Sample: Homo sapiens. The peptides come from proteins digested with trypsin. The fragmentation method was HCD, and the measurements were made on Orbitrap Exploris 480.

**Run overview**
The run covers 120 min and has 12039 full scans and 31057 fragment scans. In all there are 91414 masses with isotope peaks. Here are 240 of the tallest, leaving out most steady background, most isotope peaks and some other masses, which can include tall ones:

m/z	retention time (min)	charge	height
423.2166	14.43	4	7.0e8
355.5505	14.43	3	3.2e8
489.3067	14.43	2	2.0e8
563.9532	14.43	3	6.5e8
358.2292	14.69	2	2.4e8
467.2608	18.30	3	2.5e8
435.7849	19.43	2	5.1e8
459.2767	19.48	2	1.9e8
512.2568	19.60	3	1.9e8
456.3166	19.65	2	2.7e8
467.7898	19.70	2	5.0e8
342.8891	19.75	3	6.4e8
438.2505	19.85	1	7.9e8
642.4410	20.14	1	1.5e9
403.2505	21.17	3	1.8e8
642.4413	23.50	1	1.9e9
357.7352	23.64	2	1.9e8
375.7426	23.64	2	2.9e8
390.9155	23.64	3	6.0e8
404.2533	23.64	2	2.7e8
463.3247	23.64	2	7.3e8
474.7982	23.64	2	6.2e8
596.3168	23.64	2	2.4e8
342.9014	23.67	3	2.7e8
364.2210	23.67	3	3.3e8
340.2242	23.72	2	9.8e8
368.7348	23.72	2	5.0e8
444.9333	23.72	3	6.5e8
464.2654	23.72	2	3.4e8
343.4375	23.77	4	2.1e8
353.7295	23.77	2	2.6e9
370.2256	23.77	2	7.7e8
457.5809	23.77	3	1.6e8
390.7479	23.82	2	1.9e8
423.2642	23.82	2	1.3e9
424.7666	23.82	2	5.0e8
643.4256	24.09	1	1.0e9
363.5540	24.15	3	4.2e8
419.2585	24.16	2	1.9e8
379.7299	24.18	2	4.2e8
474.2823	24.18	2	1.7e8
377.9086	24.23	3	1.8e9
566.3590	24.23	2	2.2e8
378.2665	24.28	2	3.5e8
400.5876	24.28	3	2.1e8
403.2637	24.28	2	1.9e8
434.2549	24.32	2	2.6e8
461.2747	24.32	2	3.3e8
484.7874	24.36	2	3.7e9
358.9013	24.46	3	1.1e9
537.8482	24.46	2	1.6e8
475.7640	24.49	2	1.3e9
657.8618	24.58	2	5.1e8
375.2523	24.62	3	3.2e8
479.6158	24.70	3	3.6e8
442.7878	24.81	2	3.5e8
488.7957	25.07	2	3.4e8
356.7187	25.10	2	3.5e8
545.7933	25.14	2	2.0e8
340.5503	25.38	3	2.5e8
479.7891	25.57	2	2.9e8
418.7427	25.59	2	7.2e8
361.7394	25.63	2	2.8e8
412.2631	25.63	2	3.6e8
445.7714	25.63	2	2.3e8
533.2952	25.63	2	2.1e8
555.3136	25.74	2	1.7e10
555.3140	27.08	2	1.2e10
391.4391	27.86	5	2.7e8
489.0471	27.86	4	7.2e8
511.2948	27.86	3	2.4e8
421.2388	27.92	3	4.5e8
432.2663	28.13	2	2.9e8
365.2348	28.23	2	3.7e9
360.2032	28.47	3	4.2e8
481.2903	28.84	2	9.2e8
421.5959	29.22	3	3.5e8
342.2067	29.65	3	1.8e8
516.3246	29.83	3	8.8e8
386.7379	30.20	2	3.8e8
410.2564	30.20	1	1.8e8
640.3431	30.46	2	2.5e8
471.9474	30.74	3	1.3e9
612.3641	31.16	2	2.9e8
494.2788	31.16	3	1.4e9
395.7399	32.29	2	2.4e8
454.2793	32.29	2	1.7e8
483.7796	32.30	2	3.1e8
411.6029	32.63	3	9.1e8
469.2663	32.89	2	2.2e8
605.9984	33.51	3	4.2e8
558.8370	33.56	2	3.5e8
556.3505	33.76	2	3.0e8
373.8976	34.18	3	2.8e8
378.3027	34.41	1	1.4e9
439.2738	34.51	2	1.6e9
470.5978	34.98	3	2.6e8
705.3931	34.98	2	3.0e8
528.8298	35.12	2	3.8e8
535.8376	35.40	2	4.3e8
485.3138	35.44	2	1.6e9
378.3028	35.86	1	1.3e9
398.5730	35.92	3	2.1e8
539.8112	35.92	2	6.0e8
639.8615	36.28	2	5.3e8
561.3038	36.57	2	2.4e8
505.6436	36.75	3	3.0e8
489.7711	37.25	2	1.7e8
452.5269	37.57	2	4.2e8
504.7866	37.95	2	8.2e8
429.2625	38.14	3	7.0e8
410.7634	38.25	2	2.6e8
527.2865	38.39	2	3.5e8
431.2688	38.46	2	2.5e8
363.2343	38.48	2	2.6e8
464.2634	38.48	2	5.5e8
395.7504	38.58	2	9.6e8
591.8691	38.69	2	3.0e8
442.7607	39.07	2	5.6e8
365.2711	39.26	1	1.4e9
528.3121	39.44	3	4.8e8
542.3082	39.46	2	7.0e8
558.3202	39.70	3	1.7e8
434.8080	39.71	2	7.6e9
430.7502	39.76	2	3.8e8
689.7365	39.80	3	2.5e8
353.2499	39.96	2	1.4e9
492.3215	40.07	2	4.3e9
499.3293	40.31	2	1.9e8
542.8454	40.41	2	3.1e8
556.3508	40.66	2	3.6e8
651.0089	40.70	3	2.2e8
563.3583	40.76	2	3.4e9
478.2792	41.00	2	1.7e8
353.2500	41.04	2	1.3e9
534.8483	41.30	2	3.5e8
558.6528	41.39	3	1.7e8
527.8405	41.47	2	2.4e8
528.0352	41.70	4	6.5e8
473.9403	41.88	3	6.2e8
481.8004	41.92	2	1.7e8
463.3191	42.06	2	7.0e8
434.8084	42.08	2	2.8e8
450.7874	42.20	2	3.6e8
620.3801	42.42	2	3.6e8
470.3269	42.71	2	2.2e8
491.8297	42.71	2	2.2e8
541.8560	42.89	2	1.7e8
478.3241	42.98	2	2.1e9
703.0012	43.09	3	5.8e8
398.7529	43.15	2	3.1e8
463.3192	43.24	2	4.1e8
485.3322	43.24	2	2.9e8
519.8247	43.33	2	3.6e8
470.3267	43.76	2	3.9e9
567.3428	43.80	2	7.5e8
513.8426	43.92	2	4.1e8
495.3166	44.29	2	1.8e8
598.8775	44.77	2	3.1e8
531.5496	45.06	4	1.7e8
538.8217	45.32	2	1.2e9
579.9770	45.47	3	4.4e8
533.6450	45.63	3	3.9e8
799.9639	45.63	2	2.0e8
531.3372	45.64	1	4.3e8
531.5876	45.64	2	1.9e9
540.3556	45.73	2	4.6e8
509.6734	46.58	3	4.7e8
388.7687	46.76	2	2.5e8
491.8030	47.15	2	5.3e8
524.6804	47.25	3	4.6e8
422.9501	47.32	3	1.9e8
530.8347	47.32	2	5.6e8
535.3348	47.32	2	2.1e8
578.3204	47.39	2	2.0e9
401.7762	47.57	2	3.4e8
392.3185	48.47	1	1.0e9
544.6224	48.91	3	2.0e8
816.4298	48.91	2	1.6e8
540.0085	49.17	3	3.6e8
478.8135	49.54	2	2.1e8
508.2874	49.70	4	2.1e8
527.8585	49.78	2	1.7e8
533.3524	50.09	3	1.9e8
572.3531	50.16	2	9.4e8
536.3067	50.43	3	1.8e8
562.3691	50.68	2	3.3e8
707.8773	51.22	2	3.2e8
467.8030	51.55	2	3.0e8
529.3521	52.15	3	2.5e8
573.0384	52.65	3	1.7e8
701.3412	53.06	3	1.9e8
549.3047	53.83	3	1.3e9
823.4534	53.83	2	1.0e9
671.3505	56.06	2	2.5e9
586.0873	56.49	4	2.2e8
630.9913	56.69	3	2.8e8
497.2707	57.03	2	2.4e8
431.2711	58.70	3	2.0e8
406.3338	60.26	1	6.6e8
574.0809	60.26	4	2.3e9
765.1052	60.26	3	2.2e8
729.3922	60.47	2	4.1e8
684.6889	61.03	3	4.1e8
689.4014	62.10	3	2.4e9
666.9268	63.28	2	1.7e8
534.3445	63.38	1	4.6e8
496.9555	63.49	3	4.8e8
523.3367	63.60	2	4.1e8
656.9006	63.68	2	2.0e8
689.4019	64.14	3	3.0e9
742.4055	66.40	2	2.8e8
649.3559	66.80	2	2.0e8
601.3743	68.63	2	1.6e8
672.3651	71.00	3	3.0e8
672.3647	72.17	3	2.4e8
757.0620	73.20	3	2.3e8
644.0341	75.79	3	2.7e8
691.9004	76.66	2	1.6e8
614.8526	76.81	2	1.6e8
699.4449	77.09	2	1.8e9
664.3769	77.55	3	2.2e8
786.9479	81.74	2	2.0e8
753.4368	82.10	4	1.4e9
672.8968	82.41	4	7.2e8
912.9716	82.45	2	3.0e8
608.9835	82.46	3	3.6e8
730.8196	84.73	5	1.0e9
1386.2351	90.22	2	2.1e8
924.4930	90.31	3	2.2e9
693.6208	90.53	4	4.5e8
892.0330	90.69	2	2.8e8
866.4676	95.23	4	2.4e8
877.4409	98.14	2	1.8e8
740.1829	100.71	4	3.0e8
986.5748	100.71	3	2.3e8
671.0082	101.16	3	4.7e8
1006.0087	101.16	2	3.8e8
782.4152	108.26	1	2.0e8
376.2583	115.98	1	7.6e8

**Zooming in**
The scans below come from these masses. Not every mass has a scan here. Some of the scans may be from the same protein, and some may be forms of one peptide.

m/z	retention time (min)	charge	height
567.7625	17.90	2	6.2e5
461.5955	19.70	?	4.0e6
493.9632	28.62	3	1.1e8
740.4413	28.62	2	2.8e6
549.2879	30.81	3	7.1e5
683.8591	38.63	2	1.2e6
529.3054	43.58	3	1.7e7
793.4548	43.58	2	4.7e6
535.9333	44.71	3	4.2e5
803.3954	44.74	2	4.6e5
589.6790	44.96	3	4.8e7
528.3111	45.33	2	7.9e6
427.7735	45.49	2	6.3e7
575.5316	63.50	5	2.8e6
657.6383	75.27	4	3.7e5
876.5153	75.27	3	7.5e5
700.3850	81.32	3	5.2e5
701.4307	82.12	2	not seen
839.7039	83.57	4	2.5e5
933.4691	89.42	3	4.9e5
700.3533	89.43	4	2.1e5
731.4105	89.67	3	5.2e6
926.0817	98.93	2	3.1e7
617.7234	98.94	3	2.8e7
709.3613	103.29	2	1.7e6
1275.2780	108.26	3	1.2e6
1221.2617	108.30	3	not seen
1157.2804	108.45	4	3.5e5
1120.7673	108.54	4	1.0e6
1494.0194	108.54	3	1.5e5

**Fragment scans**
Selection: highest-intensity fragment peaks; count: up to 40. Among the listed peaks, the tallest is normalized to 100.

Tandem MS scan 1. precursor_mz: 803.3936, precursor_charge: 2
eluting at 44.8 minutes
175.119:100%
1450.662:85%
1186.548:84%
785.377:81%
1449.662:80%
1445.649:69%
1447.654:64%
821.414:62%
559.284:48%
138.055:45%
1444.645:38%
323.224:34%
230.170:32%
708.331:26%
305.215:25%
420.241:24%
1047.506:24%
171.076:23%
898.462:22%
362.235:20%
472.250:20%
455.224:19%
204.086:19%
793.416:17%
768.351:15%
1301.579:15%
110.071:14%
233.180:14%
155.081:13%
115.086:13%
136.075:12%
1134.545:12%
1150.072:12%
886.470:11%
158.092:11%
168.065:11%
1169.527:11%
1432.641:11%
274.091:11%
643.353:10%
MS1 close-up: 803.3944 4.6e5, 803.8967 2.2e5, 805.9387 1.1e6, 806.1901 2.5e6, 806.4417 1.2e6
Proposed peptide: (+304.21)-DC(+57.02)QLPESPAER (0.99)
Fragment matches:
175.119:100% y1
1450.662:85% n/a
1186.548:84% y10
785.377:81% y7
1449.662:80% n/a
1445.649:69% n/a
1447.654:64% n/a
821.414:62% b4
559.284:48% y5
138.055:45% n/a
1444.645:38% n/a
323.224:34% n/a
230.170:32% n/a
708.331:26% b3
305.215:25% whole tag
420.241:24% b1
1047.506:24% b6
171.076:23% n/a
898.462:22% y8
362.235:20% n/a
472.250:20% y4
455.224:19% y4-NH3
204.086:19% n/a
793.416:17% a4
768.351:15% y7-NH3
1301.579:15% n/a
110.071:14% n/a
233.180:14% n/a
155.081:13% n/a
115.086:13% n/a
136.075:12% n/a
1134.545:12% b7
1150.072:12% n/a
886.470:11% n/a
158.092:11% y1-NH3
168.065:11% n/a
1169.527:11% y10-NH3
1432.641:11% n/a
274.091:11% n/a
643.353:10% n/a

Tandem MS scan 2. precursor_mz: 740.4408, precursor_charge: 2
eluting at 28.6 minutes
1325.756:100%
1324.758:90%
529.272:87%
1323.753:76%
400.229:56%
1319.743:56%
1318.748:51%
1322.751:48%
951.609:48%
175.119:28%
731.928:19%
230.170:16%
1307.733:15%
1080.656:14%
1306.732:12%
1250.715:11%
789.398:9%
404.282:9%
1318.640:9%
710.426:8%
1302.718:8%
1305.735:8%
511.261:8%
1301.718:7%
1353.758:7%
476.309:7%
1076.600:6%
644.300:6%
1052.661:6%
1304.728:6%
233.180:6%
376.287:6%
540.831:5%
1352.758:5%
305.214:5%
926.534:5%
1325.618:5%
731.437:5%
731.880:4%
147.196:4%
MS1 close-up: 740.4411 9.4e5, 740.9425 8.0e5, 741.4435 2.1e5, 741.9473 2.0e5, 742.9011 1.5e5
Proposed peptide: (+304.21)-VK(+304.21)DEPQR (0.98)
Fragment matches:
1325.756:100% n/a
1324.758:90% n/a
529.272:87% y4
1323.753:76% n/a
400.229:56% y3
1319.743:56% n/a
1318.748:51% n/a
1322.751:48% n/a
951.609:48% b3
175.119:28% y1
731.928:19% p-NH3++
230.170:16% n/a
1307.733:15% n/a
1080.656:14% b4
1306.732:12% n/a
1250.715:11% n/a
789.398:9% n/a
404.282:9% b1
1318.640:9% n/a
710.426:8% n/a
1302.718:8% n/a
1305.735:8% n/a
511.261:8% y4-H2O
1301.718:7% n/a
1353.758:7% n/a
476.309:7% n/a
1076.600:6% y6
644.300:6% y5
1052.661:6% a4
1304.728:6% n/a
233.180:6% n/a
376.287:6% a1
540.831:5% b4++
1352.758:5% n/a
305.214:5% whole tag
926.534:5% n/a
1325.618:5% n/a
731.437:5% p-H2O++
731.880:4% n/a
147.196:4% n/a

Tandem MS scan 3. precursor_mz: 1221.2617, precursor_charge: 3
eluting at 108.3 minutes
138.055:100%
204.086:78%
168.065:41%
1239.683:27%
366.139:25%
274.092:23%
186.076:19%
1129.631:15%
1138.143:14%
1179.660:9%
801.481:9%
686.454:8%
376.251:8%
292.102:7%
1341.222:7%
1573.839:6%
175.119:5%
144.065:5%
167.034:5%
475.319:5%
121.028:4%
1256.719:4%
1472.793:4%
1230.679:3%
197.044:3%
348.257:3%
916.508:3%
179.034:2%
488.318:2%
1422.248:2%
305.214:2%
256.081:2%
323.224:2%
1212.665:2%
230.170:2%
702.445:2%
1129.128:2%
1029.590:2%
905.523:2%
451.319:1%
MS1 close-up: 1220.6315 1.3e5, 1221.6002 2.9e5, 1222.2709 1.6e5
Proposed peptide: (+304.21)-AVN(+1386.49)ITSENLIDDVVSLIR (0.90)
Fragment matches:
138.055:100% ox HexNAc fragment
204.086:78% ox HexNAc
168.065:41% ox HexNAc-2H2O
1239.683:27% y11-NH3
366.139:25% ox HexHexNAc
274.092:23% ox NeuAc-H2O
186.076:19% ox HexNAc-H2O
1129.631:15% n/a
1138.143:14% Y0++
1179.660:9% n/a
801.481:9% y7
686.454:8% y6
376.251:8% b1
292.102:7% ox NeuAc
1341.222:7% Y2++
1573.839:6% y14
175.119:5% y1
144.065:5% ox HexNAc fragment
167.034:5% n/a
475.319:5% b2
121.028:4% n/a
1256.719:4% y11
1472.793:4% y13
1230.679:3% n/a
197.044:3% n/a
348.257:3% a1
916.508:3% y8
179.034:2% n/a
488.318:2% y4
1422.248:2% Y3++
305.214:2% whole tag
256.081:2% n/a
323.224:2% n/a
1212.665:2% n/a
230.170:2% n/a
702.445:2% b4
1129.128:2% n/a
1029.590:2% y9
905.523:2% n/a
451.319:1% n/a

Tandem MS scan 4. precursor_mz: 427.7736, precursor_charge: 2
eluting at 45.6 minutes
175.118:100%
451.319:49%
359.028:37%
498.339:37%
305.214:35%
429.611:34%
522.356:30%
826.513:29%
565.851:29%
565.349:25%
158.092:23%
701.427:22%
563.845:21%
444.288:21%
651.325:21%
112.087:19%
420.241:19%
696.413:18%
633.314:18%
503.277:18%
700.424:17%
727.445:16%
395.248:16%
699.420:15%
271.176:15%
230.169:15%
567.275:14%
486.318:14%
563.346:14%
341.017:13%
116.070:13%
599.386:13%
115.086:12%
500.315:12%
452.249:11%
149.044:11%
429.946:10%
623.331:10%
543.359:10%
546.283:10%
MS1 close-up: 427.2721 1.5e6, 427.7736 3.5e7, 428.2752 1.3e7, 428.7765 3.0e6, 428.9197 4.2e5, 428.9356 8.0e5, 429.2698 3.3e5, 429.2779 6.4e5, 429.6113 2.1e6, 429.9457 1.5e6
Proposed peptide: unknown

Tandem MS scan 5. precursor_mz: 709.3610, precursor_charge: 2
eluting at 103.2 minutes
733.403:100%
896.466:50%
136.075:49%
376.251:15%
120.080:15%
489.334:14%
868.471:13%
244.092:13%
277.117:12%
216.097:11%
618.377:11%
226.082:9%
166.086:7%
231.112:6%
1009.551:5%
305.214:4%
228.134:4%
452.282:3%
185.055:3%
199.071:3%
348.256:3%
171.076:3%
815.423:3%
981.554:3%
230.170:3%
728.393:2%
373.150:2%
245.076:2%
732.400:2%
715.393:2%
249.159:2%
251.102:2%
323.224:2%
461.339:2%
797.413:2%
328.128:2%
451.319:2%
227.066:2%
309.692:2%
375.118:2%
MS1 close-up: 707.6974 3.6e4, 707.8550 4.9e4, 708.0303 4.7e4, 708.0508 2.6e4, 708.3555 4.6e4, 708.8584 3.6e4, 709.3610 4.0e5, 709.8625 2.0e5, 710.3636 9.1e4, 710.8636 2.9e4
Proposed peptide: (+304.21)-AIEDYINEF (0.99)
Fragment matches:
733.403:100% b4
896.466:50% b5
136.075:49% Imm-Y
376.251:15% b1
120.080:15% Imm-F
489.334:14% b2
868.471:13% a5
244.092:13% internal NE
277.117:12% y2-H2O
216.097:11% internal NE-CO
618.377:11% b3
226.082:9% internal NE-H2O
166.086:7% y1
231.112:6% n/a
1009.551:5% b6
305.214:4% whole tag
228.134:4% internal IN
452.282:3% n/a
185.055:3% n/a
199.071:3% n/a
348.256:3% a1
171.076:3% n/a
815.423:3% n/a
981.554:3% a6
230.170:3% n/a
728.393:2% n/a
373.150:2% n/a
245.076:2% internal ED
732.400:2% n/a
715.393:2% b4-H2O
249.159:2% n/a
251.102:2% n/a
323.224:2% n/a
461.339:2% a2
797.413:2% n/a
328.128:2% n/a
451.319:2% n/a
227.066:2% internal ED-H2O
309.692:2% n/a
375.118:2% n/a

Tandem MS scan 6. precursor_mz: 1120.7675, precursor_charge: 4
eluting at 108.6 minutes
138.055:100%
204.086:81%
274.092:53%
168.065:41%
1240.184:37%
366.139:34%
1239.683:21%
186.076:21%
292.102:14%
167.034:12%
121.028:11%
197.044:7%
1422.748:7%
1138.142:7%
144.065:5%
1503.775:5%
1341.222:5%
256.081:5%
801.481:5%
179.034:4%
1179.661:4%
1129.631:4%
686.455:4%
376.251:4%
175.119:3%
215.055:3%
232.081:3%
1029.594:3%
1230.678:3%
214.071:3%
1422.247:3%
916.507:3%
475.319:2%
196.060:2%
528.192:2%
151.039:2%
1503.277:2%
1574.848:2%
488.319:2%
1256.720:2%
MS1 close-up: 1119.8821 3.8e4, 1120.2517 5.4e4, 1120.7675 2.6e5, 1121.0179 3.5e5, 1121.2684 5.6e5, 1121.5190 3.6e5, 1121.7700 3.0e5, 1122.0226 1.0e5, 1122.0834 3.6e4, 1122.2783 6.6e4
Proposed peptide: (+304.21)-AVN(+2204.77)ITSENLIDDVVSLIR (0.90)
Fragment matches:
138.055:100% ox HexNAc fragment
204.086:81% ox HexNAc
274.092:53% ox NeuAc-H2O
168.065:41% ox HexNAc-2H2O
1240.184:37% n/a
366.139:34% ox HexHexNAc
1239.683:21% y11-NH3
186.076:21% ox HexNAc-H2O
292.102:14% ox NeuAc
167.034:12% n/a
121.028:11% n/a
197.044:7% n/a
1422.748:7% Y3++ M+1
1138.142:7% Y0++
144.065:5% ox HexNAc fragment
1503.775:5% Y4++ M+1
1341.222:5% Y2++
256.081:5% n/a
801.481:5% y7
179.034:4% n/a
1179.661:4% n/a
1129.631:4% n/a
686.455:4% y6
376.251:4% b1
175.119:3% y1
215.055:3% n/a
232.081:3% n/a
1029.594:3% y9
1230.678:3% n/a
214.071:3% n/a
1422.247:3% Y3++
916.507:3% y8
475.319:2% b2
196.060:2% n/a
528.192:2% ox Hex2HexNAc
151.039:2% n/a
1503.277:2% Y4++
1574.848:2% n/a
488.319:2% y4
1256.720:2% y11

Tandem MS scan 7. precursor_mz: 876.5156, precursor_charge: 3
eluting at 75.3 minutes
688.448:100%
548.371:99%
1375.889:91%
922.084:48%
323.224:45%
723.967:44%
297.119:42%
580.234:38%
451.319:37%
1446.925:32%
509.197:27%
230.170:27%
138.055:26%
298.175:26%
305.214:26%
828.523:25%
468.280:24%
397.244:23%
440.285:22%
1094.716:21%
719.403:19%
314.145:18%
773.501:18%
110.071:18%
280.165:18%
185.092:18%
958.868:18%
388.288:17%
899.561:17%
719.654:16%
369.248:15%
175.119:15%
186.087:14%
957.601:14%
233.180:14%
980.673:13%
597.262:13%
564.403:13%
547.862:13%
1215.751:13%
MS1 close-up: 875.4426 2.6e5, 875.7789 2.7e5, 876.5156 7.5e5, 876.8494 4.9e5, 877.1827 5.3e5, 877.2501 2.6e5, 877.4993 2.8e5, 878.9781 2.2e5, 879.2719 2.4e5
Proposed peptide: QGQETAVAPSLVAPALNK(+304.21)PK(+304.21) (0.99)
Fragment matches:
688.448:100% y7++
548.371:99% y2
1375.889:91% y7
922.084:48% y12++
323.224:45% n/a
723.967:44% y8++
297.119:42% b3-NH3
580.234:38% n/a
451.319:37% y1
1446.925:32% y8
509.197:27% n/a
230.170:27% n/a
138.055:26% n/a
298.175:26% internal PSL
305.214:26% whole tag
828.523:25% internal PALNK(+304.21)
468.280:24% internal PSLVA
397.244:23% internal PSLV
440.285:22% n/a
1094.716:21% y4
719.403:19% n/a
314.145:18% b3
773.501:18% y9++
110.071:18% n/a
280.165:18% internal PSL-H2O
185.092:18% internal PS
958.868:18% n/a
388.288:17% n/a
899.561:17% n/a
719.654:16% n/a
369.248:15% n/a
175.119:15% n/a
186.087:14% b2
957.601:14% y13++
233.180:14% n/a
980.673:13% y3
597.262:13% b6-H2O
564.403:13% n/a
547.862:13% y4++
1215.751:13% n/a

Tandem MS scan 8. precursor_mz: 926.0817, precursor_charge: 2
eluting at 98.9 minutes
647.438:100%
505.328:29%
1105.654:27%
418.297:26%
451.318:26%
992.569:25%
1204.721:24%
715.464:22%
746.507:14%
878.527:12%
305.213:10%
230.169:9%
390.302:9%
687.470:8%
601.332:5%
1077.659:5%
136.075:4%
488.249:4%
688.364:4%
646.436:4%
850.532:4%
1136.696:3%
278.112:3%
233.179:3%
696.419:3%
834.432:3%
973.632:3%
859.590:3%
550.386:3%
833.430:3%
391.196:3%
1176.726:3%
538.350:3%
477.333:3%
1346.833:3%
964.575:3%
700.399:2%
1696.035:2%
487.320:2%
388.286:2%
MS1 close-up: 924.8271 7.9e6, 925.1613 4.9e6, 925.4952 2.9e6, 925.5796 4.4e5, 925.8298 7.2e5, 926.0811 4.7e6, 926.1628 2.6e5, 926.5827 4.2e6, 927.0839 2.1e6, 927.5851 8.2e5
Proposed peptide: (+304.21)-LSPIYNLVPVK(+304.21) (0.99)
Fragment matches:
647.438:100% y3
505.328:29% b2
1105.654:27% b7
418.297:26% b1
451.318:26% y1
992.569:25% b6
1204.721:24% b8
715.464:22% b4
746.507:14% y4
878.527:12% b5
305.213:10% whole tag
230.169:9% n/a
390.302:9% a1
687.470:8% a4
601.332:5% internal PIYNL
1077.659:5% a7
136.075:4% Imm-Y
488.249:4% internal PIYN
688.364:4% n/a
646.436:4% n/a
850.532:4% a5
1136.696:3% y7
278.112:3% internal YN
233.179:3% n/a
696.419:3% n/a
834.432:3% n/a
973.632:3% y6
859.590:3% y5
550.386:3% y2
833.430:3% n/a
391.196:3% internal IYN
1176.726:3% a8
538.350:3% n/a
477.333:3% a2
1346.833:3% y9
964.575:3% a6
700.399:2% internal PIYNLV
1696.035:2% n/a
487.320:2% y6++
388.286:2% n/a

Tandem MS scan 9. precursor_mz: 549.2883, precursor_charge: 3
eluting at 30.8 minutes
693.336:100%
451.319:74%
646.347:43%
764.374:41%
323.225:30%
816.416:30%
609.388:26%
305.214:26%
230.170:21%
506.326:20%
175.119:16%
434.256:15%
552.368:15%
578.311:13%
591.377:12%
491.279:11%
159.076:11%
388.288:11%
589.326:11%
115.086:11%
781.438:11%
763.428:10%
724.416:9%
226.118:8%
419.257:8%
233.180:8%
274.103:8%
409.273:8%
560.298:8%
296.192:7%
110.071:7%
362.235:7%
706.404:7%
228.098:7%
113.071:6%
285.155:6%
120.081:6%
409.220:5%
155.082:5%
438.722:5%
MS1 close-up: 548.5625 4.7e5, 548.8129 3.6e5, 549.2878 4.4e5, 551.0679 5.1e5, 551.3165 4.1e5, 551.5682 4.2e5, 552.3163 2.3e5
Proposed peptide: (+304.21)-EGSDATGDGTK(+304.21) (0.99)
Fragment matches:
693.336:100% b4
451.319:74% y1
646.347:43% n/a
764.374:41% b5
323.225:30% n/a
816.416:30% n/a
609.388:26% y3
305.214:26% whole tag
230.170:21% n/a
506.326:20% n/a
175.119:16% n/a
434.256:15% b1
552.368:15% y2
578.311:13% b3
591.377:12% y3-H2O
491.279:11% b2
159.076:11% internal TG
388.288:11% n/a
589.326:11% n/a
115.086:11% n/a
781.438:11% y5
763.428:10% y5-H2O
724.416:9% y4
226.118:8% n/a
419.257:8% n/a
233.180:8% n/a
274.103:8% internal SDA
409.273:8% n/a
560.298:8% b3-H2O
296.192:7% y3-H2O++
110.071:7% n/a
362.235:7% n/a
706.404:7% y4-H2O
228.098:7% n/a
113.071:6% n/a
285.155:6% n/a
120.081:6% n/a
409.220:5% n/a
155.082:5% n/a
438.722:5% n/a

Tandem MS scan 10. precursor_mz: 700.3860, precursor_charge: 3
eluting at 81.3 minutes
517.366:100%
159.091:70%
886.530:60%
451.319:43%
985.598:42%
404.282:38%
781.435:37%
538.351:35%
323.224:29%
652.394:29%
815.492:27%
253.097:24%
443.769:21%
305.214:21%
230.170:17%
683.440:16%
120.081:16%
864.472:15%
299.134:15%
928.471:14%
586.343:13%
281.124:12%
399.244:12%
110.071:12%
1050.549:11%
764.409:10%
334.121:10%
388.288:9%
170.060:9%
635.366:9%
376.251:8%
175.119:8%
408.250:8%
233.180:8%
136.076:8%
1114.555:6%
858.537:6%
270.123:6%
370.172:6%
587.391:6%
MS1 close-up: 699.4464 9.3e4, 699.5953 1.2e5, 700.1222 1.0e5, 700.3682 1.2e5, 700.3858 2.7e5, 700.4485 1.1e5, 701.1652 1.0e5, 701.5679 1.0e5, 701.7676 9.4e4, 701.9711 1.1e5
Proposed peptide: (+304.21)-VLPSNAVWM(+15.99)ENSK(+304.21) (0.99)
Fragment matches:
517.366:100% b2
159.091:70% Imm-W
886.530:60% b6
451.319:43% y1
985.598:42% b7
404.282:38% b1
781.435:37% y4
538.351:35% y2
323.224:29% n/a
652.394:29% y3
815.492:27% b5
253.097:24% n/a
443.769:21% n/a
305.214:21% whole tag
230.170:17% n/a
683.440:16% b4-H2O
120.081:16% n/a
864.472:15% y5-CH4SO
299.134:15% internal PSN
928.471:14% y5
586.343:13% n/a
281.124:12% internal PSN-H2O
399.244:12% n/a
110.071:12% n/a
1050.549:11% y6-CH4SO
764.409:10% y4-NH3
334.121:10% internal WM(+15.99)
388.288:9% n/a
170.060:9% n/a
635.366:9% y3-NH3
376.251:8% n/a
175.119:8% n/a
408.250:8% n/a
233.180:8% n/a
136.076:8% n/a
1114.555:6% y6
858.537:6% a6
270.123:6% n/a
370.172:6% internal PSNA
587.391:6% n/a

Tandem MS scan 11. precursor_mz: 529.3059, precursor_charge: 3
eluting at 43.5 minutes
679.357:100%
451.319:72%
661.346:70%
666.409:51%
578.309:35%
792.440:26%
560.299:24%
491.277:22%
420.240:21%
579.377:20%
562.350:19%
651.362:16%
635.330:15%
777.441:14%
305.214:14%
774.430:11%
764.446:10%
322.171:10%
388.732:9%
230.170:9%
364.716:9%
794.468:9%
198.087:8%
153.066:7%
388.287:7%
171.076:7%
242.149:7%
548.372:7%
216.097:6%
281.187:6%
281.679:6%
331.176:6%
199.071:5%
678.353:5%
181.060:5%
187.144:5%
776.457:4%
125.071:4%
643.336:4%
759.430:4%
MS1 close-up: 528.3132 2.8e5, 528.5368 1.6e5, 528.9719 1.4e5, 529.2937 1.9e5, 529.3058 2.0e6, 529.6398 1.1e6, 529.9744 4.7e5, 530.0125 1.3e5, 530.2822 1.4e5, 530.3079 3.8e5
Proposed peptide: (+304.21)-DASTLQSQK(+304.21) (0.99)
Fragment matches:
679.357:100% b4
451.319:72% y1
661.346:70% b4-H2O
666.409:51% y3
578.309:35% b3
792.440:26% b5
560.299:24% b3-H2O
491.277:22% b2
420.240:21% b1
579.377:20% y2
562.350:19% y2-NH3
651.362:16% a4
635.330:15% n/a
777.441:14% y4-NH3
305.214:14% whole tag
774.430:11% b5-H2O
764.446:10% a5
322.171:10% n/a
388.732:9% y4-H2O++
230.170:9% n/a
364.716:9% n/a
794.468:9% y4
198.087:8% internal QS-H2O
153.066:7% n/a
388.287:7% n/a
171.076:7% n/a
242.149:7% internal LQ
548.372:7% n/a
216.097:6% internal QS
281.187:6% n/a
281.679:6% y2-NH3++
331.176:6% n/a
199.071:5% n/a
678.353:5% n/a
181.060:5% n/a
187.144:5% n/a
776.457:4% y4-H2O
125.071:4% n/a
643.336:4% n/a
759.430:4% n/a

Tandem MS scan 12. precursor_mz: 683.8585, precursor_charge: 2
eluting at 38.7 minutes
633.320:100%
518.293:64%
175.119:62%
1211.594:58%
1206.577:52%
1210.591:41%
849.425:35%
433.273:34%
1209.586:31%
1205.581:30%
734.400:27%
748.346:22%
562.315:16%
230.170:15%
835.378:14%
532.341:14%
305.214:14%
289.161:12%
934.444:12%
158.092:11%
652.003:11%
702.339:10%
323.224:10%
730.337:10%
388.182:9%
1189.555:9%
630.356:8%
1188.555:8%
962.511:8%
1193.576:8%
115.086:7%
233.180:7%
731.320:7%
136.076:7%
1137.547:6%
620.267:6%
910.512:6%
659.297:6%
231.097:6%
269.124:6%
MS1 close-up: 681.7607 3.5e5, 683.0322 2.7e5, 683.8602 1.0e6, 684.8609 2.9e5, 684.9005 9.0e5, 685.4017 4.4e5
Proposed peptide: (+304.21)-QVSDDLTER (0.99)
Fragment matches:
633.320:100% y5
518.293:64% y4
175.119:62% y1
1211.594:58% n/a
1206.577:52% n/a
1210.591:41% n/a
849.425:35% b5
433.273:34% b1
1209.586:31% n/a
1205.581:30% n/a
734.400:27% b4
748.346:22% y6
562.315:16% n/a
230.170:15% n/a
835.378:14% y7
532.341:14% b2
305.214:14% whole tag
289.161:12% n/a
934.444:12% y8
158.092:11% y1-NH3
652.003:11% n/a
702.339:10% n/a
323.224:10% n/a
730.337:10% y6-H2O
388.182:9% y3-NH3
1189.555:9% n/a
630.356:8% n/a
1188.555:8% n/a
962.511:8% b6
1193.576:8% n/a
115.086:7% n/a
233.180:7% n/a
731.320:7% y6-NH3
136.076:7% n/a
1137.547:6% n/a
620.267:6% n/a
910.512:6% n/a
659.297:6% n/a
231.097:6% internal TE
269.124:6% n/a

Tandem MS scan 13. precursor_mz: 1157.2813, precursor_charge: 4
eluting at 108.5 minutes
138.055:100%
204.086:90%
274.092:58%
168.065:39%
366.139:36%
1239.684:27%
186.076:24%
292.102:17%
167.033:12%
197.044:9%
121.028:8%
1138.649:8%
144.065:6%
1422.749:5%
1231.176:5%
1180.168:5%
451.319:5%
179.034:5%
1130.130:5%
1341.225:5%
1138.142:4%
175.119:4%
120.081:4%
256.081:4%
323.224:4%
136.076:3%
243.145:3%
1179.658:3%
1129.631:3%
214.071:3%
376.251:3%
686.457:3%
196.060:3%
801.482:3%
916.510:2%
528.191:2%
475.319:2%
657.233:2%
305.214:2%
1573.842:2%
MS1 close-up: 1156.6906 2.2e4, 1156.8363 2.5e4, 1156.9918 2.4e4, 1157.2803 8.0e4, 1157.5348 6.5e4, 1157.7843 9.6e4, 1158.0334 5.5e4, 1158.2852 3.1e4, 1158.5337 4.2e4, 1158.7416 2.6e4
Proposed peptide: (+304.21)-AVNITSENLIDDVVSLIR with an N-glycan of about 2351 Da, composition not settled (0.90)
Fragment matches:
138.055:100% ox HexNAc fragment
204.086:90% ox HexNAc
274.092:58% n/a
168.065:39% ox HexNAc-2H2O
366.139:36% ox HexHexNAc
1239.684:27% y11-NH3
186.076:24% ox HexNAc-H2O
292.102:17% n/a
167.033:12% n/a
197.044:9% n/a
121.028:8% n/a
1138.649:8% Y0++ M+1
144.065:6% ox HexNAc fragment
1422.749:5% n/a
1231.176:5% n/a
1180.168:5% n/a
451.319:5% n/a
179.034:5% n/a
1130.130:5% n/a
1341.225:5% Y2++
1138.142:4% Y0++
175.119:4% y1
120.081:4% n/a
256.081:4% n/a
323.224:4% n/a
136.076:3% n/a
243.145:3% n/a
1179.658:3% n/a
1129.631:3% n/a
214.071:3% n/a
376.251:3% b1
686.457:3% y6
196.060:3% n/a
801.482:3% y7
916.510:2% y8
528.191:2% ox Hex2HexNAc
475.319:2% b2
657.233:2% n/a
305.214:2% whole tag
1573.842:2% y14

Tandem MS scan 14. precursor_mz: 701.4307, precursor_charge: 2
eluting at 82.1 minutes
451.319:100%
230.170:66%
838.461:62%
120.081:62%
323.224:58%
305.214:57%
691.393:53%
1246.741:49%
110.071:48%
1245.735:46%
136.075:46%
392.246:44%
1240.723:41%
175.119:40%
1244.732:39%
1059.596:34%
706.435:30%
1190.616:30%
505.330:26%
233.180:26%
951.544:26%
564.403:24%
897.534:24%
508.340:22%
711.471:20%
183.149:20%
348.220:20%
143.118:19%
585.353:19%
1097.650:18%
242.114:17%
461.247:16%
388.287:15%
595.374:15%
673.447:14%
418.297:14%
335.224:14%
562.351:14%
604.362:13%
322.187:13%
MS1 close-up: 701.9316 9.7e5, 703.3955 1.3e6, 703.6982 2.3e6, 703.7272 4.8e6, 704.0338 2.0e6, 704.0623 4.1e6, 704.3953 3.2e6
Proposed peptide: (+304.21)-SLGEFIK(+304.21) (0.99)
Fragment matches:
451.319:100% y1
230.170:66% n/a
838.461:62% b5
120.081:62% Imm-F
323.224:58% n/a
305.214:57% whole tag
691.393:53% b4
1246.741:49% n/a
110.071:48% n/a
1245.735:46% n/a
136.075:46% n/a
392.246:44% b1
1240.723:41% n/a
175.119:40% n/a
1244.732:39% n/a
1059.596:34% n/a
706.435:30% n/a
1190.616:30% n/a
505.330:26% b2
233.180:26% n/a
951.544:26% b6
564.403:24% y2
897.534:24% y5
508.340:22% n/a
711.471:20% y3
183.149:20% n/a
348.220:20% n/a
143.118:19% n/a
585.353:19% n/a
1097.650:18% n/a
242.114:17% n/a
461.247:16% n/a
388.287:15% n/a
595.374:15% n/a
673.447:14% n/a
418.297:14% n/a
335.224:14% n/a
562.351:14% b3
604.362:13% n/a
322.187:13% n/a

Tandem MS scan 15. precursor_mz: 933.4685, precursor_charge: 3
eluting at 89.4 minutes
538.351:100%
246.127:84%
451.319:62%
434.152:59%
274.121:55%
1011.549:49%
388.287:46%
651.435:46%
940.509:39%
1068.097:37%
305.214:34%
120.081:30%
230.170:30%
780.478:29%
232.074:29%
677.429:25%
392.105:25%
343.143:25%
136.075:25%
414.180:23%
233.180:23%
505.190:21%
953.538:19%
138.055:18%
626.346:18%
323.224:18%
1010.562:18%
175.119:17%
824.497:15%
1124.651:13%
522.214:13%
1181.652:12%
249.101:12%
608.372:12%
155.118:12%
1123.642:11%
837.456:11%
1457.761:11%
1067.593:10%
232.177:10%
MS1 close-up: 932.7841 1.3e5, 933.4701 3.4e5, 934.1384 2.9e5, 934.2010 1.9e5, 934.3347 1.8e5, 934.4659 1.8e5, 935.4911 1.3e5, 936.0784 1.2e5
Proposed peptide: C(+57.02)LC(+57.02)AC(+57.02)PFK(+304.21)FEGIAC(+57.02)EISK(+304.21) (0.99)
Fragment matches:
538.351:100% y2
246.127:84% a2
451.319:62% y1
434.152:59% b3
274.121:55% b2
1011.549:49% y6
388.287:46% n/a
651.435:46% y3
940.509:39% y5
1068.097:37% n/a
305.214:34% whole tag
120.081:30% Imm-F
230.170:30% n/a
780.478:29% y4
232.074:29% internal C(+57.02)A
677.429:25% internal PFK(+304.21)
392.105:25% internal C(+57.02)AC(+57.02)
343.143:25% n/a
136.075:25% n/a
414.180:23% n/a
233.180:23% n/a
505.190:21% b4
953.538:19% internal PFK(+304.21)FE
138.055:18% n/a
626.346:18% n/a
323.224:18% n/a
1010.562:18% y12-NH3++
175.119:17% n/a
824.497:15% internal PFK(+304.21)F
1124.651:13% n/a
522.214:13% n/a
1181.652:12% y8
249.101:12% n/a
608.372:12% n/a
155.118:12% n/a
1123.642:11% n/a
837.456:11% internal C(+57.02)PFK(+304.21)
1457.761:11% y10
1067.593:10% y13++
232.177:10% n/a

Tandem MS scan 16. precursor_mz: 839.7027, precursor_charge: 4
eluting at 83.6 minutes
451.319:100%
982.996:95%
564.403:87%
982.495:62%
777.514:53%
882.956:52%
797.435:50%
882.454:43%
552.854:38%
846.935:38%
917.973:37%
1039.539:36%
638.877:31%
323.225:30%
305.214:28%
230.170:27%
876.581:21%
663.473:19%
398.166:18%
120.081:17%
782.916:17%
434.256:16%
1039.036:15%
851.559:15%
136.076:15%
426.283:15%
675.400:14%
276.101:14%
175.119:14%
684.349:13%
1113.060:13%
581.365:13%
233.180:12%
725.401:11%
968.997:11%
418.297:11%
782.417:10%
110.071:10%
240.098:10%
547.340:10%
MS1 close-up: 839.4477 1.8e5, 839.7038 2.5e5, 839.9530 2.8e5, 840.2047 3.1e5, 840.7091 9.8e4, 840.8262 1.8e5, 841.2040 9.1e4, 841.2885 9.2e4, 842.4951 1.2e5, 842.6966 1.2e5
Proposed peptide: (+304.21)-K(+304.21)NPGVGN(+0.98)GDDEAAELM(+15.99)QQVNVLK(+304.21) (0.98)
Fragment matches:
451.319:100% y1
982.996:95% b14++ M+1
564.403:87% y2
982.495:62% b14++
777.514:53% y4
882.956:52% b12++ M+1
797.435:50% n/a
882.454:43% b12++
552.854:38% b5++
846.935:38% b11++
917.973:37% b13++
1039.539:36% b15++ M+1
638.877:31% b7++
323.225:30% n/a
305.214:28% whole tag
230.170:27% n/a
876.581:21% y5
663.473:19% y3
398.166:18% n/a
120.081:17% n/a
782.916:17% b10++ M+1
434.256:16% n/a
1039.036:15% b15++
851.559:15% b2
136.076:15% n/a
426.283:15% b2++
675.400:14% n/a
276.101:14% internal M(+15.99)Q
175.119:14% n/a
684.349:13% n/a
1113.060:13% n/a
581.365:13% b6++
233.180:12% n/a
725.401:11% n/a
968.997:11% n/a
418.297:11% n/a
782.417:10% b10++
110.071:10% n/a
240.098:10% n/a
547.340:10% n/a

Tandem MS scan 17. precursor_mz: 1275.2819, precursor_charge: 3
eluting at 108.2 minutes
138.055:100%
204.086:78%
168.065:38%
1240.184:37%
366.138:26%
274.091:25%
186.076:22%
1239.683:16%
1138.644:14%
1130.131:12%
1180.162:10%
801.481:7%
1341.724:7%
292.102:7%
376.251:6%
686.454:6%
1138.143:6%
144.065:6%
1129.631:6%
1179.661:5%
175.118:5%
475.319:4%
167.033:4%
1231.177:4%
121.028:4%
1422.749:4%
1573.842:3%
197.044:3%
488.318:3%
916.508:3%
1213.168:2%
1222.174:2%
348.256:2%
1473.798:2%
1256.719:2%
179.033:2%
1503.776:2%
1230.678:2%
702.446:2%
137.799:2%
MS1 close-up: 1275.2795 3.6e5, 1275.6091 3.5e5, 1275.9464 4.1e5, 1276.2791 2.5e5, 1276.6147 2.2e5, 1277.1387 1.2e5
Proposed peptide: not identified

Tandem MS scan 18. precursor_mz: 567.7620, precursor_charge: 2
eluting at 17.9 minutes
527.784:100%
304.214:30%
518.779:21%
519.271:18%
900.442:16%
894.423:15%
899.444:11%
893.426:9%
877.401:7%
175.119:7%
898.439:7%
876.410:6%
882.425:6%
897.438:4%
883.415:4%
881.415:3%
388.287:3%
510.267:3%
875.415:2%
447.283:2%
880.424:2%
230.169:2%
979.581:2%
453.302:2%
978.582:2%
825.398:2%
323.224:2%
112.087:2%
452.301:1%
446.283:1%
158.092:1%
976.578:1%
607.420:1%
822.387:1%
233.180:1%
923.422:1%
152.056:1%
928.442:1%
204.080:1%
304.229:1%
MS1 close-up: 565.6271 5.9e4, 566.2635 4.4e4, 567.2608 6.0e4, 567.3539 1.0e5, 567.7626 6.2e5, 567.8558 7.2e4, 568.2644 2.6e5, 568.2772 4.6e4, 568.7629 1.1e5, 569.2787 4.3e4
Proposed peptide: no reliable match

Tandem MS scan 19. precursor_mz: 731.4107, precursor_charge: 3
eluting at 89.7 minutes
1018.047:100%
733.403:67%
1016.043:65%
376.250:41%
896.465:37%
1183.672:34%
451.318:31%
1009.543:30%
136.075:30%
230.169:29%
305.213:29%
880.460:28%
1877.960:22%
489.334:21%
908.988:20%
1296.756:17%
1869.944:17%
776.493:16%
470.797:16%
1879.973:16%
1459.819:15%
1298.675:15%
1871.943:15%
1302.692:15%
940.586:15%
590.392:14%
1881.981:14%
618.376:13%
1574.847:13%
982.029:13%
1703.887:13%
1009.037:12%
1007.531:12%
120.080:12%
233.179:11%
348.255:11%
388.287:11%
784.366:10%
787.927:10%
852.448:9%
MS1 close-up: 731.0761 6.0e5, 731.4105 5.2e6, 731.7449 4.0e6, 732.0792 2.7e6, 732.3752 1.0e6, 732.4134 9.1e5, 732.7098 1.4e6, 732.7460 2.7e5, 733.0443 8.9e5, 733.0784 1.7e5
Relative to scan 5, this peptide measures about 774.50 Da heavier. The peaks in common include that scan's b1, b2, b3, b4, b5 and b6. Shifted by that mass: that scan's y1 to 940.586 (y5 here).
Proposed peptide: (+304.21)-AIEDYINEFSVRK(+304.21) (0.99)
Fragment matches:
1018.047:100% n/a
733.403:67% b4
1016.043:65% n/a
376.250:41% b1
896.465:37% b5
1183.672:34% y7
451.318:31% y1
1009.543:30% b6
136.075:30% Imm-Y
230.169:29% n/a
305.213:29% whole tag
880.460:28% n/a
1877.960:22% n/a
489.334:21% b2
908.988:20% y12++
1296.756:17% y8
1869.944:17% n/a
776.493:16% y4-NH3
470.797:16% y5++
1879.973:16% n/a
1459.819:15% y9
1298.675:15% n/a
1871.943:15% n/a
1302.692:15% n/a
940.586:15% y5
590.392:14% n/a
1881.981:14% n/a
618.376:13% b3
1574.847:13% y10
982.029:13% n/a
1703.887:13% y11
1009.037:12% n/a
1007.531:12% n/a
120.080:12% Imm-F
233.179:11% n/a
348.255:11% a1
388.287:11% n/a
784.366:10% n/a
787.927:10% y10++
852.448:9% y11++

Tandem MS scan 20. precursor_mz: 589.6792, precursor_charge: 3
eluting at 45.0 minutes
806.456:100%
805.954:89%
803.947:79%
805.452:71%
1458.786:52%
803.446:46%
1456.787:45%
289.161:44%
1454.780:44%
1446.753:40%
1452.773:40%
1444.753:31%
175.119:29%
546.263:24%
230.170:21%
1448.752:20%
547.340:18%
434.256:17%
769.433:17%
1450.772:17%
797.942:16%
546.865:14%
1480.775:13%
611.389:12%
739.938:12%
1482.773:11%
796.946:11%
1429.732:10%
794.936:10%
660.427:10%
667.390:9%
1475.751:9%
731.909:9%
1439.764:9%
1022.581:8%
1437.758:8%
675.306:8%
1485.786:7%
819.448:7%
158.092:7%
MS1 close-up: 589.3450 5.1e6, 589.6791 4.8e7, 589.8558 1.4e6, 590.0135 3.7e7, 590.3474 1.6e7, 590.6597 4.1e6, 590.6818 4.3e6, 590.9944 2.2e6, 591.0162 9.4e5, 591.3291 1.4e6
Proposed peptide: (+304.21)-EILK(+304.21)EQENR (0.99)
Fragment matches:
806.456:100% n/a
805.954:89% n/a
803.947:79% n/a
805.452:71% n/a
1458.786:52% n/a
803.446:46% n/a
1456.787:45% n/a
289.161:44% y2
1454.780:44% n/a
1446.753:40% n/a
1452.773:40% n/a
1444.753:31% n/a
175.119:29% y1
546.263:24% y4
230.170:21% n/a
1448.752:20% n/a
547.340:18% b2
434.256:17% b1
769.433:17% n/a
1450.772:17% n/a
797.942:16% n/a
546.865:14% b4++
1480.775:13% n/a
611.389:12% b5++
739.938:12% b7++
1482.773:11% n/a
796.946:11% n/a
1429.732:10% n/a
794.936:10% n/a
660.427:10% b3
667.390:9% y8++
1475.751:9% n/a
731.909:9% n/a
1439.764:9% n/a
1022.581:8% n/a
1437.758:8% n/a
675.306:8% y5
1485.786:7% n/a
819.448:7% internal K(+304.21)EQE
158.092:7% y1-NH3

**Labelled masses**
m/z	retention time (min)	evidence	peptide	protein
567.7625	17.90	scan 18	no label	-
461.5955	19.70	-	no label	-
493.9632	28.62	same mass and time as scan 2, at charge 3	(+304.21)-VK(+304.21)DEPQR	HMGN4 (or a close relative)
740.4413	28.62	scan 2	(+304.21)-VK(+304.21)DEPQR	HMGN4 (or a close relative)
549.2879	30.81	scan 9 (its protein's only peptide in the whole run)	(+304.21)-EGSDATGDGTK(+304.21)	NARS1 (rests on one peptide)
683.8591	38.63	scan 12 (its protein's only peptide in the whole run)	(+304.21)-QVSDDLTER	PHB1 (rests on one peptide)
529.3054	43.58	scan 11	(+304.21)-DASTLQSQK(+304.21)	HMGN4
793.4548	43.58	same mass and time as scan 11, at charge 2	(+304.21)-DASTLQSQK(+304.21)	HMGN4
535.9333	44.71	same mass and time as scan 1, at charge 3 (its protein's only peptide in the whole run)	(+304.21)-DC(+57.02)QLPESPAER	LTBP3 (rests on one peptide)
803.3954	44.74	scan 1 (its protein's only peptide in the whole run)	(+304.21)-DC(+57.02)QLPESPAER	LTBP3 (rests on one peptide)
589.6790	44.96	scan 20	(+304.21)-EILK(+304.21)EQENR	PARK7
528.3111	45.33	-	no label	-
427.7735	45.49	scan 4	no label	-
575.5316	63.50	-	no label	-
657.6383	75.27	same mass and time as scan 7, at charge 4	QGQETAVAPSLVAPALNK(+304.21)PK(+304.21)	MAPRE1
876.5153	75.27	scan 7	QGQETAVAPSLVAPALNK(+304.21)PK(+304.21)	MAPRE1
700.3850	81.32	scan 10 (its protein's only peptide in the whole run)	(+304.21)-VLPSNAVWM(+15.99)ENSK(+304.21)	ACOT9 (rests on one peptide)
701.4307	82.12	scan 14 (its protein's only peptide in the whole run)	(+304.21)-SLGEFIK(+304.21)	LAMA2 (rests on one peptide)
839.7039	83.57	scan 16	(+304.21)-K(+304.21)NPGVGN(+0.98)GDDEAAELM(+15.99)QQVNVLK(+304.21)	MAPRE1
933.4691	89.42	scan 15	C(+57.02)LC(+57.02)AC(+57.02)PFK(+304.21)FEGIAC(+57.02)EISK(+304.21)	C9
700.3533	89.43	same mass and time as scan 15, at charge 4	C(+57.02)LC(+57.02)AC(+57.02)PFK(+304.21)FEGIAC(+57.02)EISK(+304.21)	C9
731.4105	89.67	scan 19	(+304.21)-AIEDYINEFSVRK(+304.21)	C9
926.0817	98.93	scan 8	(+304.21)-LSPIYNLVPVK(+304.21)	C9
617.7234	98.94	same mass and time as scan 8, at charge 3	(+304.21)-LSPIYNLVPVK(+304.21)	C9
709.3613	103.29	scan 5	(+304.21)-AIEDYINEF	C9
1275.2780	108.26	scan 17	no label	-
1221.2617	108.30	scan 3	(+304.21)-AVN(+1386.49)ITSENLIDDVVSLIR	C9
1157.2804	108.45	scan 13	(+304.21)-AVNITSENLIDDVVSLIR carrying about 2351 Da of N-glycan of unsettled composition	C9
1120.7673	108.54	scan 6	(+304.21)-AVN(+2204.77)ITSENLIDDVVSLIR	C9
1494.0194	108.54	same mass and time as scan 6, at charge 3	(+304.21)-AVN(+2204.77)ITSENLIDDVVSLIR	C9

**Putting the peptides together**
- Scans 2 and 11: 2 peptides of High mobility group nucleosome-binding domain-containing protein 4 (HMGN4, O00479). These scans cover residues 17-23 and 74-82 of its 90 residues. 1 of the peptides could also come from a close relative.
- Scans 3, 5, 6, 8, 13, 15 and 19: 5 peptides of Complement component C9 (C9, P02748). These scans cover residues 413-430, 473-483, 497-509 and 526-543 of its 559 residues.
- Scans 7 and 16: 2 peptides of Microtubule-associated protein RP/EB family member 1 (MAPRE1, Q15691). These scans cover residues 131-150 and 182-204 of its 268 residues.